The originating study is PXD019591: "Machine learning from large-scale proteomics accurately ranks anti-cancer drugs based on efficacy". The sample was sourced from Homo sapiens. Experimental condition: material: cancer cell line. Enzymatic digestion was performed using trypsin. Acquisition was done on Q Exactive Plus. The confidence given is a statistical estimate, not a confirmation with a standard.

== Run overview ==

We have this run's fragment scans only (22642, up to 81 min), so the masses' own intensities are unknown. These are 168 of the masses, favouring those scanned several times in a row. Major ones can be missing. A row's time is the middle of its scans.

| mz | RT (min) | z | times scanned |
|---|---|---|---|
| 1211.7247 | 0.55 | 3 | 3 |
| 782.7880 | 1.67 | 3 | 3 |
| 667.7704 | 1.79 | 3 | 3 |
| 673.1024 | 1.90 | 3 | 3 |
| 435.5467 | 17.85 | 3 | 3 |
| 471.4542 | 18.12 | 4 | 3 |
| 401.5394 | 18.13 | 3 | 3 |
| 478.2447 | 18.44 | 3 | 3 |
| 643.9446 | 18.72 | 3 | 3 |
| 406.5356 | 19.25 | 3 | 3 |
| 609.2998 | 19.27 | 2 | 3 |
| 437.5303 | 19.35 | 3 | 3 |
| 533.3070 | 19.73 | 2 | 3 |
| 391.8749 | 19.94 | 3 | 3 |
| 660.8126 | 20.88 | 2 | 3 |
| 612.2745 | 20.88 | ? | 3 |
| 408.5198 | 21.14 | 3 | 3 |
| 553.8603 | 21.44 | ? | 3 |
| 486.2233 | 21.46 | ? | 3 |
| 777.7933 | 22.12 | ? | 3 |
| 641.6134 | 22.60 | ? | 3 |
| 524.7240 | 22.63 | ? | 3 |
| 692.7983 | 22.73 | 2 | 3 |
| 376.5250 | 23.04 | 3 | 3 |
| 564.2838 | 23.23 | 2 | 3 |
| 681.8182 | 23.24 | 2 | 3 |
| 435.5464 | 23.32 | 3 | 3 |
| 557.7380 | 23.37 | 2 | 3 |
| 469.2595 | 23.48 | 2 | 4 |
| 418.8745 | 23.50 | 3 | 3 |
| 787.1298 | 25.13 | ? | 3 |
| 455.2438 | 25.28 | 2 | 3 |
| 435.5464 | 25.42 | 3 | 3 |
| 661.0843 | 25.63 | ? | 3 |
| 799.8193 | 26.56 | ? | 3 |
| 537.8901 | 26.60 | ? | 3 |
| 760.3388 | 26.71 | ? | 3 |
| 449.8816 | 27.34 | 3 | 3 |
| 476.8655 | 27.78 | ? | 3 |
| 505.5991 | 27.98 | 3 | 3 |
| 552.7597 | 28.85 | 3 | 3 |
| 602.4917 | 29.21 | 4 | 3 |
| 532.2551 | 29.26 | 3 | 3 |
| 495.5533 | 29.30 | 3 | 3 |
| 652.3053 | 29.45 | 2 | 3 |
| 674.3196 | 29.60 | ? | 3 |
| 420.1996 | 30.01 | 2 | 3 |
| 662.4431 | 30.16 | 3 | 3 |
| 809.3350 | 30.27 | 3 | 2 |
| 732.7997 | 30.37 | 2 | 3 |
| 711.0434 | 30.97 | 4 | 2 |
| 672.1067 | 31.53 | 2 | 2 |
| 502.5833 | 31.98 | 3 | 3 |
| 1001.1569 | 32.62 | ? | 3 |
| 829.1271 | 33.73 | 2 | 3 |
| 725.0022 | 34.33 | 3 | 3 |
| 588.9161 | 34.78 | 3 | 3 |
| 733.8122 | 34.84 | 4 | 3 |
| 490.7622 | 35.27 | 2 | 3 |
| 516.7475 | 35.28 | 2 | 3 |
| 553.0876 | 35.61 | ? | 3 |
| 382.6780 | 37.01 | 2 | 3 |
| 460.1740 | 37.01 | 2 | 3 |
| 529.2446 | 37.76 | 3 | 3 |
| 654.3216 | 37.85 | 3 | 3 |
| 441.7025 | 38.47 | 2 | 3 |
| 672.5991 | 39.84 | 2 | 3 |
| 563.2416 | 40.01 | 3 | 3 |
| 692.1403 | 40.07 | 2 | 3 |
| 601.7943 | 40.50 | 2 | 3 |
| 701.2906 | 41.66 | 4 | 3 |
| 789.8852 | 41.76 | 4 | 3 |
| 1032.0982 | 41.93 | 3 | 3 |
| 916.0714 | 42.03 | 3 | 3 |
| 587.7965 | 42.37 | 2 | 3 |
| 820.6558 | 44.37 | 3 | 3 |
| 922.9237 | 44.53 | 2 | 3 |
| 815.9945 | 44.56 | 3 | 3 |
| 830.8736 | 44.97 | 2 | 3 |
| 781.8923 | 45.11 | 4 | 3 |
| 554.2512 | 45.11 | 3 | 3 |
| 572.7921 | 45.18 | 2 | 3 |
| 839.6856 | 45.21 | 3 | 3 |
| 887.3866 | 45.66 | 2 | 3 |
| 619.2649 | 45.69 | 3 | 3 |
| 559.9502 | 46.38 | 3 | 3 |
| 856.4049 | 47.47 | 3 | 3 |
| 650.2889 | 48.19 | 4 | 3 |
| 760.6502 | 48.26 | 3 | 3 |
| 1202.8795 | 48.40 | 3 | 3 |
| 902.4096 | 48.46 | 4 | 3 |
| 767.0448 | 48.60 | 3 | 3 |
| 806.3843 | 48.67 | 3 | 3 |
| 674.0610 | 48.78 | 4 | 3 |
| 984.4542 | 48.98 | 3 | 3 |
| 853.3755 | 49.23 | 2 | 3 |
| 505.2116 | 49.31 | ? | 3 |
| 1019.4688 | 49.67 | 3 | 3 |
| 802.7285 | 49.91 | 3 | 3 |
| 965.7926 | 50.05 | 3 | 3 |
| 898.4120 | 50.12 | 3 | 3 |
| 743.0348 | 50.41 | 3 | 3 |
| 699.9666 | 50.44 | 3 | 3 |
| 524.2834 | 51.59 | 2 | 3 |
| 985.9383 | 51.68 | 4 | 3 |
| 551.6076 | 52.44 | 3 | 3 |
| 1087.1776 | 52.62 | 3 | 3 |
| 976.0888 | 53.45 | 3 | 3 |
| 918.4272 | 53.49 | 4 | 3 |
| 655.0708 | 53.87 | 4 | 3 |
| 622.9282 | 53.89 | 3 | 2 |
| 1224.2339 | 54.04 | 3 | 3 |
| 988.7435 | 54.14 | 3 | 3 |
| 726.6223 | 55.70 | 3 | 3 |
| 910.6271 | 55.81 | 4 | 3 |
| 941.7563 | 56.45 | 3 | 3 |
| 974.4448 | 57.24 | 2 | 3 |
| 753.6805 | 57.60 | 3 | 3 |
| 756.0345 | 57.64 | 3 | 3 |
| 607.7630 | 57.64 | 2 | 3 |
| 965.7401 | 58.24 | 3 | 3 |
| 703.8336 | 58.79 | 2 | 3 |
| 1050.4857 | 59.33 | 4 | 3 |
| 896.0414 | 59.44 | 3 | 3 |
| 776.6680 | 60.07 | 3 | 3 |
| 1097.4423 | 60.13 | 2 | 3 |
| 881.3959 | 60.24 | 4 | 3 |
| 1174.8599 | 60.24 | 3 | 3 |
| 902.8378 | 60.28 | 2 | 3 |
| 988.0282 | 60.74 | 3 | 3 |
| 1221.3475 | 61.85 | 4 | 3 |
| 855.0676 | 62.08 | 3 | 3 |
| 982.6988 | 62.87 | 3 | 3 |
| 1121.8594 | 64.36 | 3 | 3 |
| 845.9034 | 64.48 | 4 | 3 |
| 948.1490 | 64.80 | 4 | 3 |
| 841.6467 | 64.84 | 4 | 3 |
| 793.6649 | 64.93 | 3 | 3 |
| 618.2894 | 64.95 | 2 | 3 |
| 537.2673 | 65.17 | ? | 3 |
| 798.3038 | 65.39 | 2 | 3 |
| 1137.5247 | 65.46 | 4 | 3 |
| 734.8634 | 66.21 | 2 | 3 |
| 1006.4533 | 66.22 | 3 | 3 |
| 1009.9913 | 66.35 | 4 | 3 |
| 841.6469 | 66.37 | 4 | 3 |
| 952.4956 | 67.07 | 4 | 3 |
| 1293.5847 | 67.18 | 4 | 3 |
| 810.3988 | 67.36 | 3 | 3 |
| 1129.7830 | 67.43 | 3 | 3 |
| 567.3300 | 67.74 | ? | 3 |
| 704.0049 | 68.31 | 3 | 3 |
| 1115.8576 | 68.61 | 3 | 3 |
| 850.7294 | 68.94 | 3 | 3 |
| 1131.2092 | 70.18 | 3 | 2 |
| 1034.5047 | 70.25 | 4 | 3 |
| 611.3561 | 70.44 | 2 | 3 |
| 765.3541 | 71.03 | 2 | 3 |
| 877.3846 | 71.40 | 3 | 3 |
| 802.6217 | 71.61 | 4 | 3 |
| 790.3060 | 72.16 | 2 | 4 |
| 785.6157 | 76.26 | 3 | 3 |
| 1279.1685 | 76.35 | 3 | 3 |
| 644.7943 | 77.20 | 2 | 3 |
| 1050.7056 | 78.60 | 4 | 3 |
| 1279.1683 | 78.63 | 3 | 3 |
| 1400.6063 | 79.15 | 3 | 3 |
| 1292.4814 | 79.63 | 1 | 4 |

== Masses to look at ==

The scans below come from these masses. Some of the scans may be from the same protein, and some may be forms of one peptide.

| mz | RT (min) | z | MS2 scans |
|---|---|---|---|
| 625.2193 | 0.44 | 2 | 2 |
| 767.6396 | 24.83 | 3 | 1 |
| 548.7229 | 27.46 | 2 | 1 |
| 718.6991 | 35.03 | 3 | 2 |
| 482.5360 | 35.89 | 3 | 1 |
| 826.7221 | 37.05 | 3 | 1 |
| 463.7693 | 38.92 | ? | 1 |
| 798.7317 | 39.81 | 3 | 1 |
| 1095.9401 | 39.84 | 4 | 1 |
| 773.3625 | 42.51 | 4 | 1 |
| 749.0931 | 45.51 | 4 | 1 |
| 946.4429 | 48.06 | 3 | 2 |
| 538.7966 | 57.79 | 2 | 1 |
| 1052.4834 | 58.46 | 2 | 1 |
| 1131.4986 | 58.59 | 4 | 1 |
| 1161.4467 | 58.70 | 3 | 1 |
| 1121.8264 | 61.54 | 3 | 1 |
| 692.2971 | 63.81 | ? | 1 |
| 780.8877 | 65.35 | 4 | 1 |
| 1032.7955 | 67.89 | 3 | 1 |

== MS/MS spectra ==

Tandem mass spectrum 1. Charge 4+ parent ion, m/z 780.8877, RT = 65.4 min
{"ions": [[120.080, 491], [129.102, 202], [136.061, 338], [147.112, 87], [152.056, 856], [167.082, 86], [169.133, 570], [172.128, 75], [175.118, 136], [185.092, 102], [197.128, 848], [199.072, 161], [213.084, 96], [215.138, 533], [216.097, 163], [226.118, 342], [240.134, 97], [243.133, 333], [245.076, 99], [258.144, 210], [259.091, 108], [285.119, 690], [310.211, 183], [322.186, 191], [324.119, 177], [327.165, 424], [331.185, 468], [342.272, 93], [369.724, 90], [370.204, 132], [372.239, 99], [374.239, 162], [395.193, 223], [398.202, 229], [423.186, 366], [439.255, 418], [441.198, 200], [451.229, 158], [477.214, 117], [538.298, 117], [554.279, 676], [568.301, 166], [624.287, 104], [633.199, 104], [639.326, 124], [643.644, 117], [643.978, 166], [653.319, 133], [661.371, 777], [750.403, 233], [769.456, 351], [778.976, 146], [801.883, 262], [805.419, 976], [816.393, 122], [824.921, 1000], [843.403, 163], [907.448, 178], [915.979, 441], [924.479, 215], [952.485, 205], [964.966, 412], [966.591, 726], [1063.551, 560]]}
Peak labels: y1 at 147.112; y3 at 374.239; y7 at 769.456; y14²⁺ at 801.883; y17²⁺ at 964.966; y17³⁺ at 643.644; b2 at 245.076; b4 at 441.198; b5 at 554.279; b7 at 750.403; y1-H2O at 129.102; y2-NH3 at 258.144; y15-H2O²⁺ at 843.403; y17-H3PO4²⁺ at 915.979; b3-H2O at 324.119; b4-H2O at 423.186; int PVL at 310.211; int PQT at 327.165; int APQT at 398.202; int PVLE at 439.255; Imm-F at 120.080; y17³⁺ 13C at 643.978
Suggested sequence: EDPVLPVLEEAPQTPVAFDHS[+79.9663]PQGLVQK
Conf.: 80%
Next best: EDPVLPVLEEAPQT[+79.9663]PVAFDHSPQGLVQK (prob. 5%)
Localization is not certain.

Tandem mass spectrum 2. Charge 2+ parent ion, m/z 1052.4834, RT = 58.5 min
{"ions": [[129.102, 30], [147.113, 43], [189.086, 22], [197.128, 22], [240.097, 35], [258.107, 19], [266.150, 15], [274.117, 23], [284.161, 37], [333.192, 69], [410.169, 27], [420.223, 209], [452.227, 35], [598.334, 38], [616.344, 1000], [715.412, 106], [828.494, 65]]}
Peak labels: y1 at 147.113; y2 at 333.192; y3 at 420.223; y5 at 616.344; y6 at 715.412; y7 at 828.494; b2 at 189.086; y1-H2O at 129.102; y5-H2O at 598.334; b3-H2O at 258.107; int VP at 197.128; int PVS-H2O at 266.150; int SW at 274.117; int PVS at 284.161
Suggested sequence: STSSTSSGSNS[+79.9663]NVLVPVSWK
Conf.: 15%
Next best: STSSTSSGS[+79.9663]NSNVLVPVSWK (prob. 15%); STS[+79.9663]STSSGSNSNVLVPVSWK (prob. 15%); STSSTSS[+79.9663]GSNSNVLVPVSWK (prob. 15%)
Localization is not certain.

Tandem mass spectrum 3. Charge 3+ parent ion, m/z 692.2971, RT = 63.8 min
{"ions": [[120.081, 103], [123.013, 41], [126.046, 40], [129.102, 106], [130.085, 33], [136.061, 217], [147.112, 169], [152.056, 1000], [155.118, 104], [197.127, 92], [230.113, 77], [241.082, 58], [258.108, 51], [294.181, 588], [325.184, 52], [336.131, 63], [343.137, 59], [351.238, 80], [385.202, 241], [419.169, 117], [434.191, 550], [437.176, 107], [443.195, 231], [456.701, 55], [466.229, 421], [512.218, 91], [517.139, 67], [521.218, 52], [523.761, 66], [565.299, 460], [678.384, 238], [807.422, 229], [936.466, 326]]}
Peak labels: y1 at 147.112; y2 at 294.181; y4 at 466.229; y5 at 565.299; y6 at 678.384; y7 at 807.422; y8 at 936.466; y1-H2O at 129.102; y1-NH3 at 130.085; y9-H2O²⁺ at 523.761; b3-H2O at 336.131; b4-H3PO4 at 437.176; b4-H2O at 517.139; b9-H3PO4²⁺ at 521.218; int PV at 197.127; int QE-CO at 230.113; int QE at 258.108; Imm-F at 120.081
Suggested sequence: ESHT[+79.9663]PVS[+79.9663]IQEEIVGDFK
Conf.: 50%
Next best: ES[+79.9663]HTPVS[+79.9663]IQEEIVGDFK (prob. 35%); ES[+79.9663]HT[+79.9663]PVSIQEEIVGDFK (prob. 15%)
Localization is not certain.

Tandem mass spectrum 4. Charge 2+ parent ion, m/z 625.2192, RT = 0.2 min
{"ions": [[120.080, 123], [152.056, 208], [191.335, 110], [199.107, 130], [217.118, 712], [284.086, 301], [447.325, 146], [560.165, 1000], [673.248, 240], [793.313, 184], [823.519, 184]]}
Peak labels: y5 at 673.248; b2 at 199.107; b5-NH3 at 560.165
Suggested sequence: TPS[+79.9663]NPT[+79.9663]GMER
Conf.: 30%
Next best: T[+79.9663]PSNPT[+79.9663]GMER (prob. 15%); T[+79.9663]PS[+79.9663]NPTGMER (prob. 15%)
Localization is not certain.

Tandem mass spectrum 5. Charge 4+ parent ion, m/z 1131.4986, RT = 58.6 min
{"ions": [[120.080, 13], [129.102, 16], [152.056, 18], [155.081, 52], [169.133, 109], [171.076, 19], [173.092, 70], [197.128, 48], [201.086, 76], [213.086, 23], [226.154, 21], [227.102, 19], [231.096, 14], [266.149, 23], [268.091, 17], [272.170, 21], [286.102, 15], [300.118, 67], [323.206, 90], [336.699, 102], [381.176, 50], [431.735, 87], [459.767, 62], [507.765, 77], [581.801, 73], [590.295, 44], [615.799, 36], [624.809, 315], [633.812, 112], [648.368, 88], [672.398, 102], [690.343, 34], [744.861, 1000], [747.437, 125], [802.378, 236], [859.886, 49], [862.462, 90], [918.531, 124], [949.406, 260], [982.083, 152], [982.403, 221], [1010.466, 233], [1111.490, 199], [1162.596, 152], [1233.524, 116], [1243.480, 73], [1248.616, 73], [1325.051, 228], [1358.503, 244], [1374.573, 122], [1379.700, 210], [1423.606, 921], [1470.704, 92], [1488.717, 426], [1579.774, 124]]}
Peak labels: y2 at 272.170; y5 at 672.398; y5²⁺ at 336.699; y7 at 918.531; y7²⁺ at 459.767; y9 at 1162.596; y9²⁺ at 581.801; y12 at 1488.717; y12²⁺ at 744.861; y13²⁺ at 802.378; y14²⁺ at 859.886; y17²⁺ at 1010.466; y19²⁺ at 1111.490; y21²⁺ at 1233.524; b2 at 201.086; b13²⁺ at 690.343; b15 at 1579.774; y12-H2O at 1470.704; y25-H3PO4²⁺ at 1423.606; a2 at 173.092; int PV-CO at 169.133; int PV at 197.128; int DP at 213.086; int PK at 226.154; int EP at 227.102; int TE at 231.096; int PPK at 323.206; int PPKPEV at 648.368; Imm-F at 120.080
Suggested sequence: AEPPKPEVVDSTESIPVS[+79.9663]DEDSDAMVDDPNDEDFVPFRPR
Conf.: 85%

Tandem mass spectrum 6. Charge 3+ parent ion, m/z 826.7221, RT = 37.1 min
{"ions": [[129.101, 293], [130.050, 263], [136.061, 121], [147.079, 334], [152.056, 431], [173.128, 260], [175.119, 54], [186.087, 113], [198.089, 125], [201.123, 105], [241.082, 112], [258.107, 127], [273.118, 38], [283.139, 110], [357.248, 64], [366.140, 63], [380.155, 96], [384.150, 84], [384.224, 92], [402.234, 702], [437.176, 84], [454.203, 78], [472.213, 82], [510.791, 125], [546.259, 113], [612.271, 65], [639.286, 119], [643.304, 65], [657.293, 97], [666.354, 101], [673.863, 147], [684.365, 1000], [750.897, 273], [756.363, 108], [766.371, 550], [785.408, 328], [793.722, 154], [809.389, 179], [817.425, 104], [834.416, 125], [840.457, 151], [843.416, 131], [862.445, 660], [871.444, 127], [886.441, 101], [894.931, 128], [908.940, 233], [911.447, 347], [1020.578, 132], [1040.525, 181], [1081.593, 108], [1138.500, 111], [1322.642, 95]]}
Peak labels: y4 at 402.234; y7 at 684.365; y9 at 840.457; y12 at 1081.593; y14²⁺ at 673.863; y16²⁺ at 750.897; b4 at 273.118; b6 at 472.213; b8 at 657.293; y1-H2O at 129.101; y4-H2O at 384.224; y7-H2O at 666.354; y17-H3PO4²⁺ at 785.408; y19-H3PO4²⁺ at 862.445; b3-H2O at 198.089; b5-NH3 at 384.150; b6-H2O at 454.203; b8-H2O at 639.286; int GQ at 186.087; int GQP at 283.139
Suggested sequence: GSAGQAGQPGS[+79.9663]PGHQGLAGVPGQPGTK
Conf.: 90%

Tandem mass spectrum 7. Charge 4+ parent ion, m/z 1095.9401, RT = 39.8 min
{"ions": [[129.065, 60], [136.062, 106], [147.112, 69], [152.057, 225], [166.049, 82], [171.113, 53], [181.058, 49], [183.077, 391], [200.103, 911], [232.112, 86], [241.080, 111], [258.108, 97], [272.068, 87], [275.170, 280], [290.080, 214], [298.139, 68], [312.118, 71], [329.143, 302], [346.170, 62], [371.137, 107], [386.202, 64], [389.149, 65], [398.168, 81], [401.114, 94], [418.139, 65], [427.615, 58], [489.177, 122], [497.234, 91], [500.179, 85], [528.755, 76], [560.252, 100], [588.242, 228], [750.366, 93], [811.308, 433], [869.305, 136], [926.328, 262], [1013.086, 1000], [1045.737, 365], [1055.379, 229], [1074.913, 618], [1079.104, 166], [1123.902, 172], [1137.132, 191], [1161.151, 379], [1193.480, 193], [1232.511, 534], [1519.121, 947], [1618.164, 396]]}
Peak labels: y1 at 147.112; y3 at 275.170; y7 at 811.308; y8 at 926.328; y9 at 1055.379; y27³⁺ at 1045.737; y32³⁺ at 1193.480; b2 at 200.103; b3 at 329.143; b4 at 489.177; b5 at 588.242; y4-H2O at 386.202; y15-H3PO4²⁺ at 869.305; y27-H3PO4²⁺ at 1519.121; y29-H3PO4²⁺ at 1618.164; b2-NH3 at 183.077; b3-NH3 at 312.118; int GA at 129.065; int QE at 258.108; int EC[+57.0215]-H2O at 272.068; int EC[+57.0215] at 290.080; int EC[+57.0215]V-H2O at 371.137; int EC[+57.0215]V at 389.149; int QEC[+57.0215] at 418.139
Suggested sequence: AQEC[+57.0215]VSQASSPTPPHGYAHQPALMHSES[+79.9663]MEEDC[+57.0215]SC[+57.0215]EGAK
Conf.: 50%
Next best: AQEC[+57.0215]VSQASSPTPPHGYAHQPALMHS[+79.9663]ESMEEDC[+57.0215]SC[+57.0215]EGAK (prob. 35%)
Localization is not certain.

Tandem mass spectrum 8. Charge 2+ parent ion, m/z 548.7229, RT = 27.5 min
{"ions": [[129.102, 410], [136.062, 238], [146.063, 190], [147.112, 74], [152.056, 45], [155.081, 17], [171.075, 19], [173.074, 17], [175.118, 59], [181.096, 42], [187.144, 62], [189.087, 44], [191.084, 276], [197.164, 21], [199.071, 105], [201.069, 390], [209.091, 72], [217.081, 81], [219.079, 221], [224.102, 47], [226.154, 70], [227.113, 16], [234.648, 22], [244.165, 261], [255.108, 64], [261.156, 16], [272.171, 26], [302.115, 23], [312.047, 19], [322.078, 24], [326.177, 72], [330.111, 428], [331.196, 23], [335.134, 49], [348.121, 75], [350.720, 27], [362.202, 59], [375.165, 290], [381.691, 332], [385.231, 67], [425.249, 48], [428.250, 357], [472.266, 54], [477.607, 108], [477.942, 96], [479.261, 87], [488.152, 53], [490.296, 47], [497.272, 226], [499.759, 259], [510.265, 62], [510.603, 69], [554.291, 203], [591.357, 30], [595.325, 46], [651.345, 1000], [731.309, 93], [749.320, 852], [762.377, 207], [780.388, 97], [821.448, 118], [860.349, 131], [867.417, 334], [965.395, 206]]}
Peak labels: y6 at 497.272; y8 at 749.320; y10 at 965.395; b2 at 219.079; b3 at 348.121; y8-H3PO4 at 651.345; y8-H2O at 731.309; y9-H3PO4 at 780.388; y9-H2O at 860.349; y10-H3PO4 at 867.417; b2-H2O at 201.069; b3-H2O at 330.111; a2 at 191.084; int SE-CO at 189.087; int SE-H2O at 199.071; int SE at 217.081
Suggested sequence: MSET[+79.9663]APAAPAA
Conf.: 25%

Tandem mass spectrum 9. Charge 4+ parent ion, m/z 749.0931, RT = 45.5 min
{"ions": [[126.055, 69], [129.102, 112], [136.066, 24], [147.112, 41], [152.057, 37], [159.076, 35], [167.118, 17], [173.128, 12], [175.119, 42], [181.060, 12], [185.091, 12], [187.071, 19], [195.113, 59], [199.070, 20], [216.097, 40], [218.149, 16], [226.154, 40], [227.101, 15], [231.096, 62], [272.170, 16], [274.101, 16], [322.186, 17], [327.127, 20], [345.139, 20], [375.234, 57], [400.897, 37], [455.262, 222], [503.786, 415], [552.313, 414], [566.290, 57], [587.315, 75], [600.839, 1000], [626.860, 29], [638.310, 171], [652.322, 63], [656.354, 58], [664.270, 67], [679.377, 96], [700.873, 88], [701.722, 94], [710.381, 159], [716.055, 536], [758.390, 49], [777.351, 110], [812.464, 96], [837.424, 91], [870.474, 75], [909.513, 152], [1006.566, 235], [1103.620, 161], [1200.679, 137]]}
Peak labels: y1 at 175.119; y3 at 375.234; y5 at 587.315; y7 at 812.464; y8 at 909.513; y8²⁺ at 455.262; y9 at 1006.566; y9²⁺ at 503.786; y10 at 1103.620; y10²⁺ at 552.313; y11 at 1200.679; y11²⁺ at 600.839; y11³⁺ at 400.897; y13²⁺ at 700.873; y14²⁺ at 758.390; y16²⁺ at 837.424; y12-H2O²⁺ at 656.354; b6-H3PO4 at 664.270; b7-H3PO4 at 777.351; int SA at 159.076; int PP-CO at 167.118; int AD at 187.071; int PP at 195.113; int SQ at 216.097; int PK at 226.154; int EP at 227.101; int TE at 231.096; int SAD at 274.101; int ESQ-H2O at 327.127; int ESQ at 345.139
Suggested sequence: S[+79.9663]KGS[+79.9663]LEITESQSADAEPPPPPKPDLSR
Conf.: 90%

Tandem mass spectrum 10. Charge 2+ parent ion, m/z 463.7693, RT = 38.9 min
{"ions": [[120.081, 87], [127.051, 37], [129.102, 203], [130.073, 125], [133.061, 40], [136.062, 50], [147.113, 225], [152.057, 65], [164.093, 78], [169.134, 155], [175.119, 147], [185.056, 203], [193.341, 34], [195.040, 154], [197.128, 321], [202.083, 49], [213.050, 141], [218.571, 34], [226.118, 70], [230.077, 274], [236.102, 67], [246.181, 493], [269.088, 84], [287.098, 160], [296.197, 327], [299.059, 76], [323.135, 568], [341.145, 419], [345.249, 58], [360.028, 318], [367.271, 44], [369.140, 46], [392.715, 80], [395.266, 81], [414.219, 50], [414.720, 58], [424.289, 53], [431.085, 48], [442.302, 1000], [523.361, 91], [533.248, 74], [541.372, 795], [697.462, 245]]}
Peak labels: y1 at 147.113; y2 at 246.181; y3 at 345.249; y4 at 442.302; y5 at 541.372; y7 at 697.462; b2 at 230.077; b3 at 287.098; y1-H2O at 129.102; y4-H2O at 424.289; b2-NH3 at 213.050; b3-H2O at 269.088; b4-NH3 at 369.140; a2 at 202.083; int VP-CO at 169.134; int VP at 197.128; int VVP at 296.197; int VVPV at 395.266
Suggested sequence: DNGVVPVVK
Conf.: 99%

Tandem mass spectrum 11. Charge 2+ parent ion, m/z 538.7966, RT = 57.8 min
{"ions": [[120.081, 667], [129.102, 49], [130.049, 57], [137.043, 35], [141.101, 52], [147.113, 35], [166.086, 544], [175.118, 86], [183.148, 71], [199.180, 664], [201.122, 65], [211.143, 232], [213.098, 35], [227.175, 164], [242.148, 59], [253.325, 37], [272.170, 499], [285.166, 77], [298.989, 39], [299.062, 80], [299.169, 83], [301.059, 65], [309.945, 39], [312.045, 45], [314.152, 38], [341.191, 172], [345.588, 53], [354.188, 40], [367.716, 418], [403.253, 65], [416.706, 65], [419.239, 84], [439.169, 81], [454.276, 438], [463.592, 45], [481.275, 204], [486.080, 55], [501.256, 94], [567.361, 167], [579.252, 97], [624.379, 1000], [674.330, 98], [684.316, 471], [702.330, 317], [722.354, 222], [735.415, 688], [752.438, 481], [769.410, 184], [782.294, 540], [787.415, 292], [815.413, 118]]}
Peak labels: y1 at 175.118; y2 at 272.170; y3 at 439.169; y6 at 722.354; b2 at 227.175; y3-H3PO4 at 341.191; y4-H3PO4 at 454.276; y5-H3PO4 at 567.361; y6-H3PO4 at 624.379; y7-H3PO4 at 752.438; y7-H2O²⁺ at 416.706; a2 at 199.180; int LQ at 242.148; int LQG at 299.169
Suggested sequence: ILQGLLS[+79.9663]PR
Conf.: 99%

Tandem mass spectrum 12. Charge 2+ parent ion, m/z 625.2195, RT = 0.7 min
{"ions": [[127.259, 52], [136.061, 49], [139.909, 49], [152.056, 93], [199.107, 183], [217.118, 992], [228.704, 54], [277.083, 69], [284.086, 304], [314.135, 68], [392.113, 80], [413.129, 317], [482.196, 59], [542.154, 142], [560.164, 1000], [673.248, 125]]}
Peak labels: y5 at 673.248; b2 at 199.107
Suggested sequence: TPS[+79.9663]NPT[+79.9663]GMER
Conf.: 35%
Next best: T[+79.9663]PSNPT[+79.9663]GMER (prob. 10%); T[+79.9663]PS[+79.9663]NPTGMER (prob. 10%)
Localization is not certain.

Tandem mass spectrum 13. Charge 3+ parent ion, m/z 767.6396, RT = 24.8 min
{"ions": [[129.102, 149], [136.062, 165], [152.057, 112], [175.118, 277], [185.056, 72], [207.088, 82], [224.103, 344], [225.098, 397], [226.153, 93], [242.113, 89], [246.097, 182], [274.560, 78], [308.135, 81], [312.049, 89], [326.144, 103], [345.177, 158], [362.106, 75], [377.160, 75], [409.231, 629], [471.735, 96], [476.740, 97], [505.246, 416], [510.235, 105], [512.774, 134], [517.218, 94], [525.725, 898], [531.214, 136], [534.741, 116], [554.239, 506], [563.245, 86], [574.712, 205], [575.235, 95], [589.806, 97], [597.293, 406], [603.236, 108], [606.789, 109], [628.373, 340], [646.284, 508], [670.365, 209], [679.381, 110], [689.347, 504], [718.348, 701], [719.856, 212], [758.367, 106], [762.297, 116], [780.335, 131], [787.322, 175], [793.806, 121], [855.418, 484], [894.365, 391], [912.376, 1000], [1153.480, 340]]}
Peak labels: y1 at 175.118; y3 at 409.231; y6 at 787.322; y9²⁺ at 574.712; b2 at 225.098; b3 at 326.144; b5 at 510.235; b9 at 912.376; b12 at 1153.480; y6-H3PO4 at 689.347; y6-H3PO4²⁺ at 345.177; y9-H3PO4²⁺ at 525.725; y10-H3PO4²⁺ at 554.239; y12-H3PO4²⁺ at 646.284; b2-H2O at 207.088; b3-H2O at 308.135; b9-H2O at 894.365; int PSG-H2O at 224.103; int PSG at 242.113
Suggested sequence: HSTPSNSSNPSGPPS[+79.9663]PNS[+79.9663]PHR
Conf.: 90%

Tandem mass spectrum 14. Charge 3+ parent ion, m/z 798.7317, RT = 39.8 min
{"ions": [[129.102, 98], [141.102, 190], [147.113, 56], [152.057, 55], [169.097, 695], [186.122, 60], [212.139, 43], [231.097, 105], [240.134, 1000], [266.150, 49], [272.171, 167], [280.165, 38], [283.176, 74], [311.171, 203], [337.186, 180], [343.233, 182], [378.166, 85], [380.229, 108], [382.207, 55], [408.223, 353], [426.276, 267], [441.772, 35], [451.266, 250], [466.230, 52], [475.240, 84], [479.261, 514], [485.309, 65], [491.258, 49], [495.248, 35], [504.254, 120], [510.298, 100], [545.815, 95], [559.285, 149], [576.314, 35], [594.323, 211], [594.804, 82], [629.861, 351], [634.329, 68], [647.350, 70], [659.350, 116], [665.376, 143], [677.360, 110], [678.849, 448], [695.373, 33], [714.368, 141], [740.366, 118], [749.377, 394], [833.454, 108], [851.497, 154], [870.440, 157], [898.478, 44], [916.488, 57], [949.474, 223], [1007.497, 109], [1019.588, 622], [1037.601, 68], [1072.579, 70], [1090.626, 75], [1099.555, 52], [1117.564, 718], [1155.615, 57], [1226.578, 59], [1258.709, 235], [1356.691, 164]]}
Peak labels: b2 at 169.097; b3 at 240.134; b4 at 337.186; b5 at 408.223; a2 at 141.102; a3 at 212.139; a5 at 380.229; int PAP at 266.150
Suggested sequence: APAPASAPPGPS[+79.9663]EELLRQLEQR
Conf.: 35%
Next best: APAPAS[+79.9663]APPGPSEELLRQLEQR (prob. 20%)
Localization is not certain.

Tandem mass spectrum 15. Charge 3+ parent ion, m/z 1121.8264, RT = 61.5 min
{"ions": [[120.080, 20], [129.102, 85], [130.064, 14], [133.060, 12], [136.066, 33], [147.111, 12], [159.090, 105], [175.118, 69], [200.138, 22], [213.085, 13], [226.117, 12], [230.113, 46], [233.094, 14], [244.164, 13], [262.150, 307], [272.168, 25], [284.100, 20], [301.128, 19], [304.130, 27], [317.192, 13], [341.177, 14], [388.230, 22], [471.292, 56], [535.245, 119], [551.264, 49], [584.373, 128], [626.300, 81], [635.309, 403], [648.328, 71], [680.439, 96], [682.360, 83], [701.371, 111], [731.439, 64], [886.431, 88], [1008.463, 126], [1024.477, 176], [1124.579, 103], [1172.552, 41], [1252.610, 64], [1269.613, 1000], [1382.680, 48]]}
Peak labels: y1 at 175.118; y2 at 262.150; y5 at 535.245; y6 at 648.328; y8 at 886.431; y10²⁺ at 551.264; y11 at 1172.552; y12 at 1269.613; y12²⁺ at 635.309; b2 at 200.138; b5 at 471.292; b6 at 584.373; b7 at 731.439; y12-H2O²⁺ at 626.300; b4-NH3 at 341.177; int QT at 230.113; int WN at 301.128; Imm-F at 120.080; Imm-W at 159.090
Suggested sequence: KASALLFS[+79.9663]S[+79.9663]DEEDQWNIPASQTHLASDSR
Conf.: 90%

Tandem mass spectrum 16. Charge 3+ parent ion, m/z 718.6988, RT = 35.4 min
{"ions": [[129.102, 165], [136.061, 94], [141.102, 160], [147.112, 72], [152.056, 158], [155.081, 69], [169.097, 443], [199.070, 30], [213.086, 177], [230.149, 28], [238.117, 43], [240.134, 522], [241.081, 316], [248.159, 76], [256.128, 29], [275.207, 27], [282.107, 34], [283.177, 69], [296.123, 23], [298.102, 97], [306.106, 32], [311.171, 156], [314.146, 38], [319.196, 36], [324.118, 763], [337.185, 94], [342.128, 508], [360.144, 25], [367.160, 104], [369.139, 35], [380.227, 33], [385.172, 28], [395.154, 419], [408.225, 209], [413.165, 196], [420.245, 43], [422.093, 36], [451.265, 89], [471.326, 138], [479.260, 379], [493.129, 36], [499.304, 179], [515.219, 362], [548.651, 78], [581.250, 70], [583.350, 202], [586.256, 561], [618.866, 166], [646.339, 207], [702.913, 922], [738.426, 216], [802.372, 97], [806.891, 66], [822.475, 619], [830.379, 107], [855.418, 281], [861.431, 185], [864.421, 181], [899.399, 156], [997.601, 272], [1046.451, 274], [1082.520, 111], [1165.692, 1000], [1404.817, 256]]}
Peak labels: y1 at 147.112; y2 at 275.207; y4 at 471.326; y9 at 997.601; y9²⁺ at 499.304; y11 at 1165.692; y11²⁺ at 583.350; y12²⁺ at 618.866; y14 at 1404.817; y14²⁺ at 702.913; y15²⁺ at 738.426; y17²⁺ at 822.475; y1-H2O at 129.102; b2-H3PO4 at 241.081; b3-H3PO4 at 342.128; b3-H2O at 422.093; b4-H3PO4 at 413.165; b4-H2O at 493.129; b6-H3PO4 at 581.250; int AP-CO at 141.102; int AP at 169.097; int KT at 230.149; int APA at 240.134; int APAA at 311.171; int PAAP at 337.185; int PAAPA at 408.225; int PAAPAA at 479.260
Suggested sequence: [+42.0106]-S[+79.9663]ETAPAAPAAPAPAEKTPVKK
Conf.: 95%
Next best: [+42.0106]-SET[+79.9663]APAAPAAPAPAEKTPVKK (prob. 5%)
Localization is not certain.

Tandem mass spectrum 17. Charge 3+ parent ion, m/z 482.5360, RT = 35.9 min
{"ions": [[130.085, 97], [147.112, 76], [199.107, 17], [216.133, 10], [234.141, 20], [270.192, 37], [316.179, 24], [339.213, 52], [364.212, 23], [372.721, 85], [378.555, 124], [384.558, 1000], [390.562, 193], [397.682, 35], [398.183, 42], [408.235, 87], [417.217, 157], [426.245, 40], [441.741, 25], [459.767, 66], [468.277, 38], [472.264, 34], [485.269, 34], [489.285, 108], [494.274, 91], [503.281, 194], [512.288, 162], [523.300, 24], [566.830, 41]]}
Peak labels: nothing assigned
Suggested sequence: no peptide assigned

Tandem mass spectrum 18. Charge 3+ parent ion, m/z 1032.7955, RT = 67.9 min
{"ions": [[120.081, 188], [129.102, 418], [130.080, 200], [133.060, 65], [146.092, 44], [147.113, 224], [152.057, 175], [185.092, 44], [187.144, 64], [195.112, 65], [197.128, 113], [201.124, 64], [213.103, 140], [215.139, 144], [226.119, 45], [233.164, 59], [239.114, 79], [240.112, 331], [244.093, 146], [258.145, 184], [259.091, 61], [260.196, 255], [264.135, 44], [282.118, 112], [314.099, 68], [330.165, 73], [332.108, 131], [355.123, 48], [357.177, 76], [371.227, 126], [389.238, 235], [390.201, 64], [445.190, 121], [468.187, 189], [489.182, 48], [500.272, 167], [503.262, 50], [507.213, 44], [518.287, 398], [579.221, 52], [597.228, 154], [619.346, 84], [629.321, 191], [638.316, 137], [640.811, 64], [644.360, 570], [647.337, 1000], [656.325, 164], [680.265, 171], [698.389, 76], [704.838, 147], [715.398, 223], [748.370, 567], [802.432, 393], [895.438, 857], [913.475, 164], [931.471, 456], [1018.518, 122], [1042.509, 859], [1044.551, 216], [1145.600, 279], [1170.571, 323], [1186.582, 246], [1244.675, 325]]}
Peak labels: y1 at 147.113; y2 at 260.196; y3 at 389.238; y6 at 748.370; y7 at 895.438; y8 at 1042.509; y9 at 1170.571; b2 at 258.145; b5 at 647.337; y1-H2O at 129.102; y3-H2O at 371.227; y4-H2O at 500.272; y10-H2O²⁺ at 640.811; y11-H2O²⁺ at 704.838; b5-H2O at 629.321; a5 at 619.346; int TL-CO at 187.144; int TL-H2O at 197.128; int TL at 215.139; int DQ at 244.093; int EE at 259.091; int TLD at 330.165; int LDQ at 357.177; int EFL at 390.201; int TEEE at 489.182; Imm-F at 120.081
Suggested sequence: KEFLEPDS[+79.9663]WETLDQQQFFTEEELK
Conf.: 60%
Next best: KEFLEPDSWET[+79.9663]LDQQQFFTEEELK (prob. 30%)
Localization is not certain.

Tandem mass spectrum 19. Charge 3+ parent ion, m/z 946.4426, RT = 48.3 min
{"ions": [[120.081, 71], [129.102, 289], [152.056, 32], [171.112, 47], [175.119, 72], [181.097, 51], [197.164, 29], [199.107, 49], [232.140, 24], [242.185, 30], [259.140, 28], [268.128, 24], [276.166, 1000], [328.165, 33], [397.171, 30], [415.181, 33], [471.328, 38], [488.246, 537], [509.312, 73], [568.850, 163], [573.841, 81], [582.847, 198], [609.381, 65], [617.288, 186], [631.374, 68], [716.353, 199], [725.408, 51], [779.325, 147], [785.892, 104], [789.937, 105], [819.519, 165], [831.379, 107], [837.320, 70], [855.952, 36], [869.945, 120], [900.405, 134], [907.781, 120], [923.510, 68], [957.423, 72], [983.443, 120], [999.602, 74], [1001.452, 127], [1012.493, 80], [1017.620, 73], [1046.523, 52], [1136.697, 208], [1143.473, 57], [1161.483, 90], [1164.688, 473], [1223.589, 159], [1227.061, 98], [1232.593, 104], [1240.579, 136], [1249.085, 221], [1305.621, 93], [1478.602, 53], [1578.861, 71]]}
Peak labels: y1 at 175.119; y2 at 276.166; y4 at 488.246; y5 at 617.288; y6 at 716.353; y7 at 831.379; y14²⁺ at 837.320; b2 at 242.185; b6 at 609.381; b8 at 819.519; b10 at 1017.620; b10²⁺ at 509.312; b11 at 1164.688; b11²⁺ at 582.847; b12²⁺ at 631.374; b14²⁺ at 725.408; b15 at 1578.861; b15²⁺ at 789.937; b16²⁺ at 869.945; y2-NH3 at 259.140; y8-H3PO4 at 900.405; y9-H3PO4 at 1001.452; y10-H3PO4 at 1161.483; y13-H3PO4 at 1478.602; b10-H2O at 999.602; b11-H2O²⁺ at 573.841; b19-H3PO4²⁺ at 1012.493; b23-H3PO4²⁺ at 1232.593; a11 at 1136.697; int LG at 171.112; int PT-H2O at 181.097; int PT at 199.107; int PTSE at 415.181; Imm-F at 120.081
Suggested sequence: KLGPGRPLPTFPTSEC[+57.0215]TS[+79.9663]DVEPDTR
Conf.: 98%

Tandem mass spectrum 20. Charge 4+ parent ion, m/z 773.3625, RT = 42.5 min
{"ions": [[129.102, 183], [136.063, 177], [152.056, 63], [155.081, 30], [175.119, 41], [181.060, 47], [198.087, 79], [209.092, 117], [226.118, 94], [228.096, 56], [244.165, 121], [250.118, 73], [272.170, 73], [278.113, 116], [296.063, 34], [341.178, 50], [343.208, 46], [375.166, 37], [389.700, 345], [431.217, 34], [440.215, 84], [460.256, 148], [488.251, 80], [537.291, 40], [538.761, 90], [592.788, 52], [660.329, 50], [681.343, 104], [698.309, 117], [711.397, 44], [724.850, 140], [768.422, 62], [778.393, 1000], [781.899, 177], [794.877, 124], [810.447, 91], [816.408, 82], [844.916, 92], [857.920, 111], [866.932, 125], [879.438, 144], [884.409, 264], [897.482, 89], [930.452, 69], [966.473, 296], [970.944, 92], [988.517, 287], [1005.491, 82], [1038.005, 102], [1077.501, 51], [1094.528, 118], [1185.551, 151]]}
Peak labels: y1 at 175.119; y2 at 272.170; y3 at 343.208; y5 at 537.291; y7 at 681.343; y7²⁺ at 341.178; y8 at 778.393; y8²⁺ at 389.700; y9 at 879.438; y10 at 966.473; y11 at 1094.528; b2 at 296.063; y9-H2O²⁺ at 431.217; y11-NH3 at 1077.501; y11-H2O²⁺ at 538.761; y15-H2O²⁺ at 724.850; b2-H3PO4 at 198.087; int PG at 155.081; int PGLGD at 440.215; int PGREEE at 698.309
Suggested sequence: QS[+79.9663]PPLPGREEEPGLGDSGIQSTPGSGHAPR
Conf.: 85%
Next best: QSPPLPGREEEPGLGDS[+79.9663]GIQSTPGSGHAPR (prob. 5%)
Localization is not certain.

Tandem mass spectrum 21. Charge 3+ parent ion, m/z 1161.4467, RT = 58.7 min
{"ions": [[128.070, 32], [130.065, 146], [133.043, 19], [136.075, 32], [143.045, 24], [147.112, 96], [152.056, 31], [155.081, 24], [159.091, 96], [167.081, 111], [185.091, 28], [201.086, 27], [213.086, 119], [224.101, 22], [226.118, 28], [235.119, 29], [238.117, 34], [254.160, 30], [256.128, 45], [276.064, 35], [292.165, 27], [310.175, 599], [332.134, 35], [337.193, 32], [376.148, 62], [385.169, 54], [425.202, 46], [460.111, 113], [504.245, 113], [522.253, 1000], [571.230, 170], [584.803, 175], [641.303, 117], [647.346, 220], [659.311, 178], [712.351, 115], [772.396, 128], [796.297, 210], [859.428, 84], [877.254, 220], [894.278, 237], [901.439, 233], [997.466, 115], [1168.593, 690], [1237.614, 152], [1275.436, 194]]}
Peak labels: y1 at 147.112; y2 at 310.175; y3 at 425.202; y4 at 522.253; y5 at 659.311; y6 at 772.396; y7 at 901.439; y10 at 1168.593; y10²⁺ at 584.803; b2 at 276.064; y2-H2O at 292.165; y4-H2O at 504.245; y5-H2O at 641.303; y11-H3PO4 at 1237.614; y12-H3PO4²⁺ at 712.351; y18-H3PO4²⁺ at 997.466; b4-H3PO4 at 460.111; b7-H3PO4 at 894.278; a1 at 133.043; int PG at 155.081; int PS-H2O at 167.081; int PS at 185.091; int AE at 201.086; int PD at 213.086; int HP at 235.119; int PSA-H2O at 238.117; int PR at 254.160; int PSA at 256.128; int PDY at 376.148; int PSAE at 385.169; int PSAEAD at 571.230; int PGLELH at 647.346; Imm-Y at 136.075; Imm-W at 159.091
Suggested sequence: C[+57.0215]DDS[+79.9663]PRT[+79.9663]PSNTPSAEADWS[+79.9663]PGLELHPDYK
Conf.: 60%
Next best: C[+57.0215]DDS[+79.9663]PRTPSNT[+79.9663]PSAEADWS[+79.9663]PGLELHPDYK (prob. 25%); C[+57.0215]DDS[+79.9663]PRTPS[+79.9663]NTPSAEADWS[+79.9663]PGLELHPDYK (prob. 5%)
Localization is not certain.

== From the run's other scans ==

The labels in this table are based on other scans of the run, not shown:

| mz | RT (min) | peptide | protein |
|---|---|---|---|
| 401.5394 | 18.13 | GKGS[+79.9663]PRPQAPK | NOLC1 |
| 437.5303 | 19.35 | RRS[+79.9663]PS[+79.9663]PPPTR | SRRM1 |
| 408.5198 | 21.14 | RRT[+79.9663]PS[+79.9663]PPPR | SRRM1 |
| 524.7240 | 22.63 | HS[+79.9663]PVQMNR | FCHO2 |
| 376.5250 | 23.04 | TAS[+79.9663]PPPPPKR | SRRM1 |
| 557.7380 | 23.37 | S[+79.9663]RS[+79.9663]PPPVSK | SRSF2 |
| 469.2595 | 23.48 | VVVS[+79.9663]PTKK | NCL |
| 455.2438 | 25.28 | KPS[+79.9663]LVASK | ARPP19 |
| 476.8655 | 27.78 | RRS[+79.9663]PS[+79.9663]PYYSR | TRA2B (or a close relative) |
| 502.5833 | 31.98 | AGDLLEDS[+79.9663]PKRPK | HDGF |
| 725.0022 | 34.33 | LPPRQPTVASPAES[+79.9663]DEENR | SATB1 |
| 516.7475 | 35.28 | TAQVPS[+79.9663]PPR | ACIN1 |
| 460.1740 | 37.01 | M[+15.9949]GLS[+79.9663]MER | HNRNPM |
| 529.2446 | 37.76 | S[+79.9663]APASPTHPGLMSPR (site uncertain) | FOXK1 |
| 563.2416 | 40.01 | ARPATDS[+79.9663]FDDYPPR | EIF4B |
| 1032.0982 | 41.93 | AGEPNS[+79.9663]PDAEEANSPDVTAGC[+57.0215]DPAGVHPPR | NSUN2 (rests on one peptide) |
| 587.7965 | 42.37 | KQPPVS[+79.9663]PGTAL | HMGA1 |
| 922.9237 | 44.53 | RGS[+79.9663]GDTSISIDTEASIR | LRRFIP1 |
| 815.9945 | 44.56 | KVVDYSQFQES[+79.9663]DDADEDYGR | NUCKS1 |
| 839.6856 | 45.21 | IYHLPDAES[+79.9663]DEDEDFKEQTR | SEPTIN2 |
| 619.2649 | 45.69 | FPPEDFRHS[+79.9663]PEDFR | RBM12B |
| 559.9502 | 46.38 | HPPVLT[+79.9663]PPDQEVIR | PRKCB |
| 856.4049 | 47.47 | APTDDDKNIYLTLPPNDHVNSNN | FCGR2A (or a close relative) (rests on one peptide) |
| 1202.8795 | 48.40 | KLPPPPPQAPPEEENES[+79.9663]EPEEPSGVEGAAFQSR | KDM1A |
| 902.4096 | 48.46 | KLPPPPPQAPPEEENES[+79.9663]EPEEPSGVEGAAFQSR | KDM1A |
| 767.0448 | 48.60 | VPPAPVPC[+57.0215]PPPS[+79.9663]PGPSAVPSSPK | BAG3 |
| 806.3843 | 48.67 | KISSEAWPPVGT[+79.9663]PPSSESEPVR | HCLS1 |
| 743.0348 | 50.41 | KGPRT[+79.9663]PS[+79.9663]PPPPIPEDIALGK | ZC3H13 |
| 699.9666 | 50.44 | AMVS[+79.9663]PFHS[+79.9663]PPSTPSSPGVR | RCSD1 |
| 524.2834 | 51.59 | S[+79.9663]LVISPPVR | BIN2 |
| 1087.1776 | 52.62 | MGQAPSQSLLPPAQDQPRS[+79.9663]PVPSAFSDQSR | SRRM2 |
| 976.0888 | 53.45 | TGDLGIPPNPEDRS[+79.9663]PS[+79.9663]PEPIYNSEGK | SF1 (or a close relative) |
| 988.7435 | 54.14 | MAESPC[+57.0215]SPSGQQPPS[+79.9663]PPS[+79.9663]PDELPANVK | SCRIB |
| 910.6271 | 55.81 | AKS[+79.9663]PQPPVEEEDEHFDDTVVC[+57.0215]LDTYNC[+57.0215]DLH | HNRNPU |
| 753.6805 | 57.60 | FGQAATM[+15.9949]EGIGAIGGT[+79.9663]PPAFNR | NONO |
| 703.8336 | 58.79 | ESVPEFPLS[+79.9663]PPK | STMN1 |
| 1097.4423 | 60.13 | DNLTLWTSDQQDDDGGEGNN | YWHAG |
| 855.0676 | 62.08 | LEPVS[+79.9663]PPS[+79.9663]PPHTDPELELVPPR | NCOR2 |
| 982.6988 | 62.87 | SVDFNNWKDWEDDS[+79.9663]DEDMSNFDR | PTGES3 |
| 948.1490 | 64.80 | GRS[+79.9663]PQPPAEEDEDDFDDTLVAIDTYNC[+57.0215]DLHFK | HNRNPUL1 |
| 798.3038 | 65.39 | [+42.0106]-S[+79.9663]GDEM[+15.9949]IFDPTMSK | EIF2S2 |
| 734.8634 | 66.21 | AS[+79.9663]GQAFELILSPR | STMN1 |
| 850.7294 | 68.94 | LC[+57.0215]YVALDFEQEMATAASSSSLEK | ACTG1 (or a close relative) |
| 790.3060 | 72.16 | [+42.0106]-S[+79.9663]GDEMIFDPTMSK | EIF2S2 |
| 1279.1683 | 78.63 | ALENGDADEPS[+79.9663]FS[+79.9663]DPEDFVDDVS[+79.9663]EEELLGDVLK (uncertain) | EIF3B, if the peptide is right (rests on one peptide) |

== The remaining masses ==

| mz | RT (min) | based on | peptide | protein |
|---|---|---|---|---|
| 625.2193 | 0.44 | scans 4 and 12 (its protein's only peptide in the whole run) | TPS[+79.9663]NPT[+79.9663]GMER (only a guess) | POLG, if the peptide is right (rests on one peptide) |
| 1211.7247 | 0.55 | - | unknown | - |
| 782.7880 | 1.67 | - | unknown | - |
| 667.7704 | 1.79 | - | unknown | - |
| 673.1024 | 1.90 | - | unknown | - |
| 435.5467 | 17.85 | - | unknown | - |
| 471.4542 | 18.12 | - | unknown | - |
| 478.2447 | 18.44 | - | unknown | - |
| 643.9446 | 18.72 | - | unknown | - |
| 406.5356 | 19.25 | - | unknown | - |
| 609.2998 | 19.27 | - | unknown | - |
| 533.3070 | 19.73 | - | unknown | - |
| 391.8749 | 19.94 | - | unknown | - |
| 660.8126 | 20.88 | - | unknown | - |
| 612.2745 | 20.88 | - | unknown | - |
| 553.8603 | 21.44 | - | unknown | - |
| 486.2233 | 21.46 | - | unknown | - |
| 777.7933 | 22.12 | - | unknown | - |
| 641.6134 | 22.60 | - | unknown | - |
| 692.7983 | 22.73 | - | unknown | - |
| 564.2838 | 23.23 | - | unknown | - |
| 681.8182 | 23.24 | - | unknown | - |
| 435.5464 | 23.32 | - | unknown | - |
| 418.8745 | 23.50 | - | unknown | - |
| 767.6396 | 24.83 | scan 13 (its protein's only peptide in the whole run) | HSTPSNSSNPSGPPS[+79.9663]PNS[+79.9663]PHR | CDC42BPB (rests on one peptide) |
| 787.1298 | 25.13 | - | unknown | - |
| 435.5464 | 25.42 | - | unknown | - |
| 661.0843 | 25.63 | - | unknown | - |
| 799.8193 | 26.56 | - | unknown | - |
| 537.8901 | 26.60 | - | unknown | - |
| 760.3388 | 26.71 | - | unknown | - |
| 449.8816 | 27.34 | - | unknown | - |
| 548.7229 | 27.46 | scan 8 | MSET[+79.9663]APAAPAA (only a guess) | H1-4 (or a close relative), if the peptide is right |
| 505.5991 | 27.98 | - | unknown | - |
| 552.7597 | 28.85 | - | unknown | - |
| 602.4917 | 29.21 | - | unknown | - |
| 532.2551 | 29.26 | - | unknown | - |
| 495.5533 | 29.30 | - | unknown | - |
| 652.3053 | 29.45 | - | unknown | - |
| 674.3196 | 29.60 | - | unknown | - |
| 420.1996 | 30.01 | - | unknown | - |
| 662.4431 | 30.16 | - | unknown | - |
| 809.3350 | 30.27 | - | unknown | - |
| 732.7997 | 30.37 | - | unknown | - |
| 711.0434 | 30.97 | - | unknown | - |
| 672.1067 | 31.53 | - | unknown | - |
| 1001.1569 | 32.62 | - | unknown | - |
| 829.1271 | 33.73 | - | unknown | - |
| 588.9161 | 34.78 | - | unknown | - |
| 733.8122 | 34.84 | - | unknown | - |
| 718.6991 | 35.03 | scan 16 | [+42.0106]-S[+79.9663]ETAPAAPAAPAPAEKTPVKK (site uncertain) | H1-4 |
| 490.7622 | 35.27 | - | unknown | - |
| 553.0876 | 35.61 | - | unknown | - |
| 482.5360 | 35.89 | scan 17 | unknown | - |
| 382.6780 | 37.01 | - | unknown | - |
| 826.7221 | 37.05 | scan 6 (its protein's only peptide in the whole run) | GSAGQAGQPGS[+79.9663]PGHQGLAGVPGQPGTK | COL9A2 (rests on one peptide) |
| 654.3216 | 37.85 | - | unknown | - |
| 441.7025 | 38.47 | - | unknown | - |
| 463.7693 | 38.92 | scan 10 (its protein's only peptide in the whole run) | DNGVVPVVK | LARS1 (rests on one peptide) |
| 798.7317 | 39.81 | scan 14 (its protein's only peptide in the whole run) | APAPASAPPGPS[+79.9663]EELLRQLEQR (only a guess) | EMILIN1, if the peptide is right (rests on one peptide) |
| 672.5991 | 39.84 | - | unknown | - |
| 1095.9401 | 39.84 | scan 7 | AQEC[+57.0215]VSQASSPTPPHGYAHQPALMHSES[+79.9663]MEEDC[+57.0215]SC[+57.0215]EGAK (site uncertain) | SIK3 |
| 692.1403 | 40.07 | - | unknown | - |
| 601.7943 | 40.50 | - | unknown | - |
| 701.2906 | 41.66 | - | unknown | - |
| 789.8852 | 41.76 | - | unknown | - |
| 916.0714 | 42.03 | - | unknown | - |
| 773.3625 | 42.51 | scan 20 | QS[+79.9663]PPLPGREEEPGLGDSGIQSTPGSGHAPR (site uncertain) | ZDHHC5 |
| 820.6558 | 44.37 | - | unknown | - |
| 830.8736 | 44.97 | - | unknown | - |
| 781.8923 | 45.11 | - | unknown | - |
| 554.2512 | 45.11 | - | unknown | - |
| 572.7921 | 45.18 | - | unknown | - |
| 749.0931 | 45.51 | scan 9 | S[+79.9663]KGS[+79.9663]LEITESQSADAEPPPPPKPDLSR | ZDHHC5 |
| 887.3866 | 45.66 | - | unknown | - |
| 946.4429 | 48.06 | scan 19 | KLGPGRPLPTFPTSEC[+57.0215]TS[+79.9663]DVEPDTR | DDX54 |
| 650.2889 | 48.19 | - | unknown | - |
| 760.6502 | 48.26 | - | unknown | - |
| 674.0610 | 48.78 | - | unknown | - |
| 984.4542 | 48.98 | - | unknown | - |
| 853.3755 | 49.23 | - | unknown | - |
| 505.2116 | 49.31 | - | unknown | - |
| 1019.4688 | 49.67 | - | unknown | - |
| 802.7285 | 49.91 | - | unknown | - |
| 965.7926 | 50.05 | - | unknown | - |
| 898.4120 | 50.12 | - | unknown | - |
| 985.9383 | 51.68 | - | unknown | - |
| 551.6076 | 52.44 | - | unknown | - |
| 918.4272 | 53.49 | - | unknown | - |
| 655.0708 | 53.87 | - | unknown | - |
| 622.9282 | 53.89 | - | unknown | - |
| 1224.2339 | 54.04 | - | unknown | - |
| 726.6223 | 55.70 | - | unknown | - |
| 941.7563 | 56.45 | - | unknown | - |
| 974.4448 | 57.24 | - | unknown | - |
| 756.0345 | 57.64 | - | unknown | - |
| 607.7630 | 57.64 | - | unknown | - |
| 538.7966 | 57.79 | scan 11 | ILQGLLS[+79.9663]PR | SIK3 |
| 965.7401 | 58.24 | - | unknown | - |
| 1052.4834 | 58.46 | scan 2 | STSSTSSGSNS[+79.9663]NVLVPVSWK (only a guess) | FRY, if the peptide is right |
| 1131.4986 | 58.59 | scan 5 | AEPPKPEVVDSTESIPVS[+79.9663]DEDSDAMVDDPNDEDFVPFRPR | ZMYM3 |
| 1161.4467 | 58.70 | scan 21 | C[+57.0215]DDS[+79.9663]PRT[+79.9663]PSNTPSAEADWS[+79.9663]PGLELHPDYK (site uncertain) | SAMHD1 |
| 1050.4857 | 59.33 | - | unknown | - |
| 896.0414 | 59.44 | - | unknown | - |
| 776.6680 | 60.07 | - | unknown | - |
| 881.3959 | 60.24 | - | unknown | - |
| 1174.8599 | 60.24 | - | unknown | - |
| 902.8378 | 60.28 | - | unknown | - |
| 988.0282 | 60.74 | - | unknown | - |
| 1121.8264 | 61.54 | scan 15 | KASALLFS[+79.9663]S[+79.9663]DEEDQWNIPASQTHLASDSR | WASHC2A (or a close relative) |
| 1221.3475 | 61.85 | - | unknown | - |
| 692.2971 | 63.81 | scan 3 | ESHT[+79.9663]PVS[+79.9663]IQEEIVGDFK (site uncertain) | BPTF |
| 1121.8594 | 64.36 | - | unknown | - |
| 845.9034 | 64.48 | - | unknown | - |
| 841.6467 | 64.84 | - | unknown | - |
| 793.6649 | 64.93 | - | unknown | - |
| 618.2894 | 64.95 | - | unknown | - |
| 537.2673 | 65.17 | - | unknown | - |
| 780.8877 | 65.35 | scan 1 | EDPVLPVLEEAPQTPVAFDHS[+79.9663]PQGLVQK (site uncertain) | CCDC88B |
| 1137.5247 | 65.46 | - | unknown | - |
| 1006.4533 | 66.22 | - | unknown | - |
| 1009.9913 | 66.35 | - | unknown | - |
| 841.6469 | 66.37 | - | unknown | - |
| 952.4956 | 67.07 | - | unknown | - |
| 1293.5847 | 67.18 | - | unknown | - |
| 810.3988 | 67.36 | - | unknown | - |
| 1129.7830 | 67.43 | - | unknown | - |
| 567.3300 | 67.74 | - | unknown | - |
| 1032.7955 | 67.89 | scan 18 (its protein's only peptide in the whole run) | KEFLEPDS[+79.9663]WETLDQQQFFTEEELK (site uncertain) | NUCB2 (rests on one peptide) |
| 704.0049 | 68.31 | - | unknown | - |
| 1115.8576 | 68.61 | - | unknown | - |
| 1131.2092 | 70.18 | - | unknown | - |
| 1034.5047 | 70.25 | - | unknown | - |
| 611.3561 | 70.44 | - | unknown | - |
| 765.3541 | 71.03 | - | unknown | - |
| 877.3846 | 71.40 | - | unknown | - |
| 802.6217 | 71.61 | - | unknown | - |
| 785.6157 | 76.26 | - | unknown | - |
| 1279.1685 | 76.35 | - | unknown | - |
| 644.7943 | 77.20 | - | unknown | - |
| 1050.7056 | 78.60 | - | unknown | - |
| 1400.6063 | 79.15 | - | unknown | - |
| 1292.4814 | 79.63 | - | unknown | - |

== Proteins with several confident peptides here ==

- Scans 7 and 11: 2 peptides of Serine/threonine-protein kinase SIK3 (SIK3, Q9Y2K2). These scans cover residues 968-976 and 1067-1105 of its 1321 residues.
- Scans 9 and 20: 2 peptides of Palmitoyltransferase ZDHHC5 (ZDHHC5, Q9C0B5). These scans cover residues 296-322 and 553-582 of its 715 residues.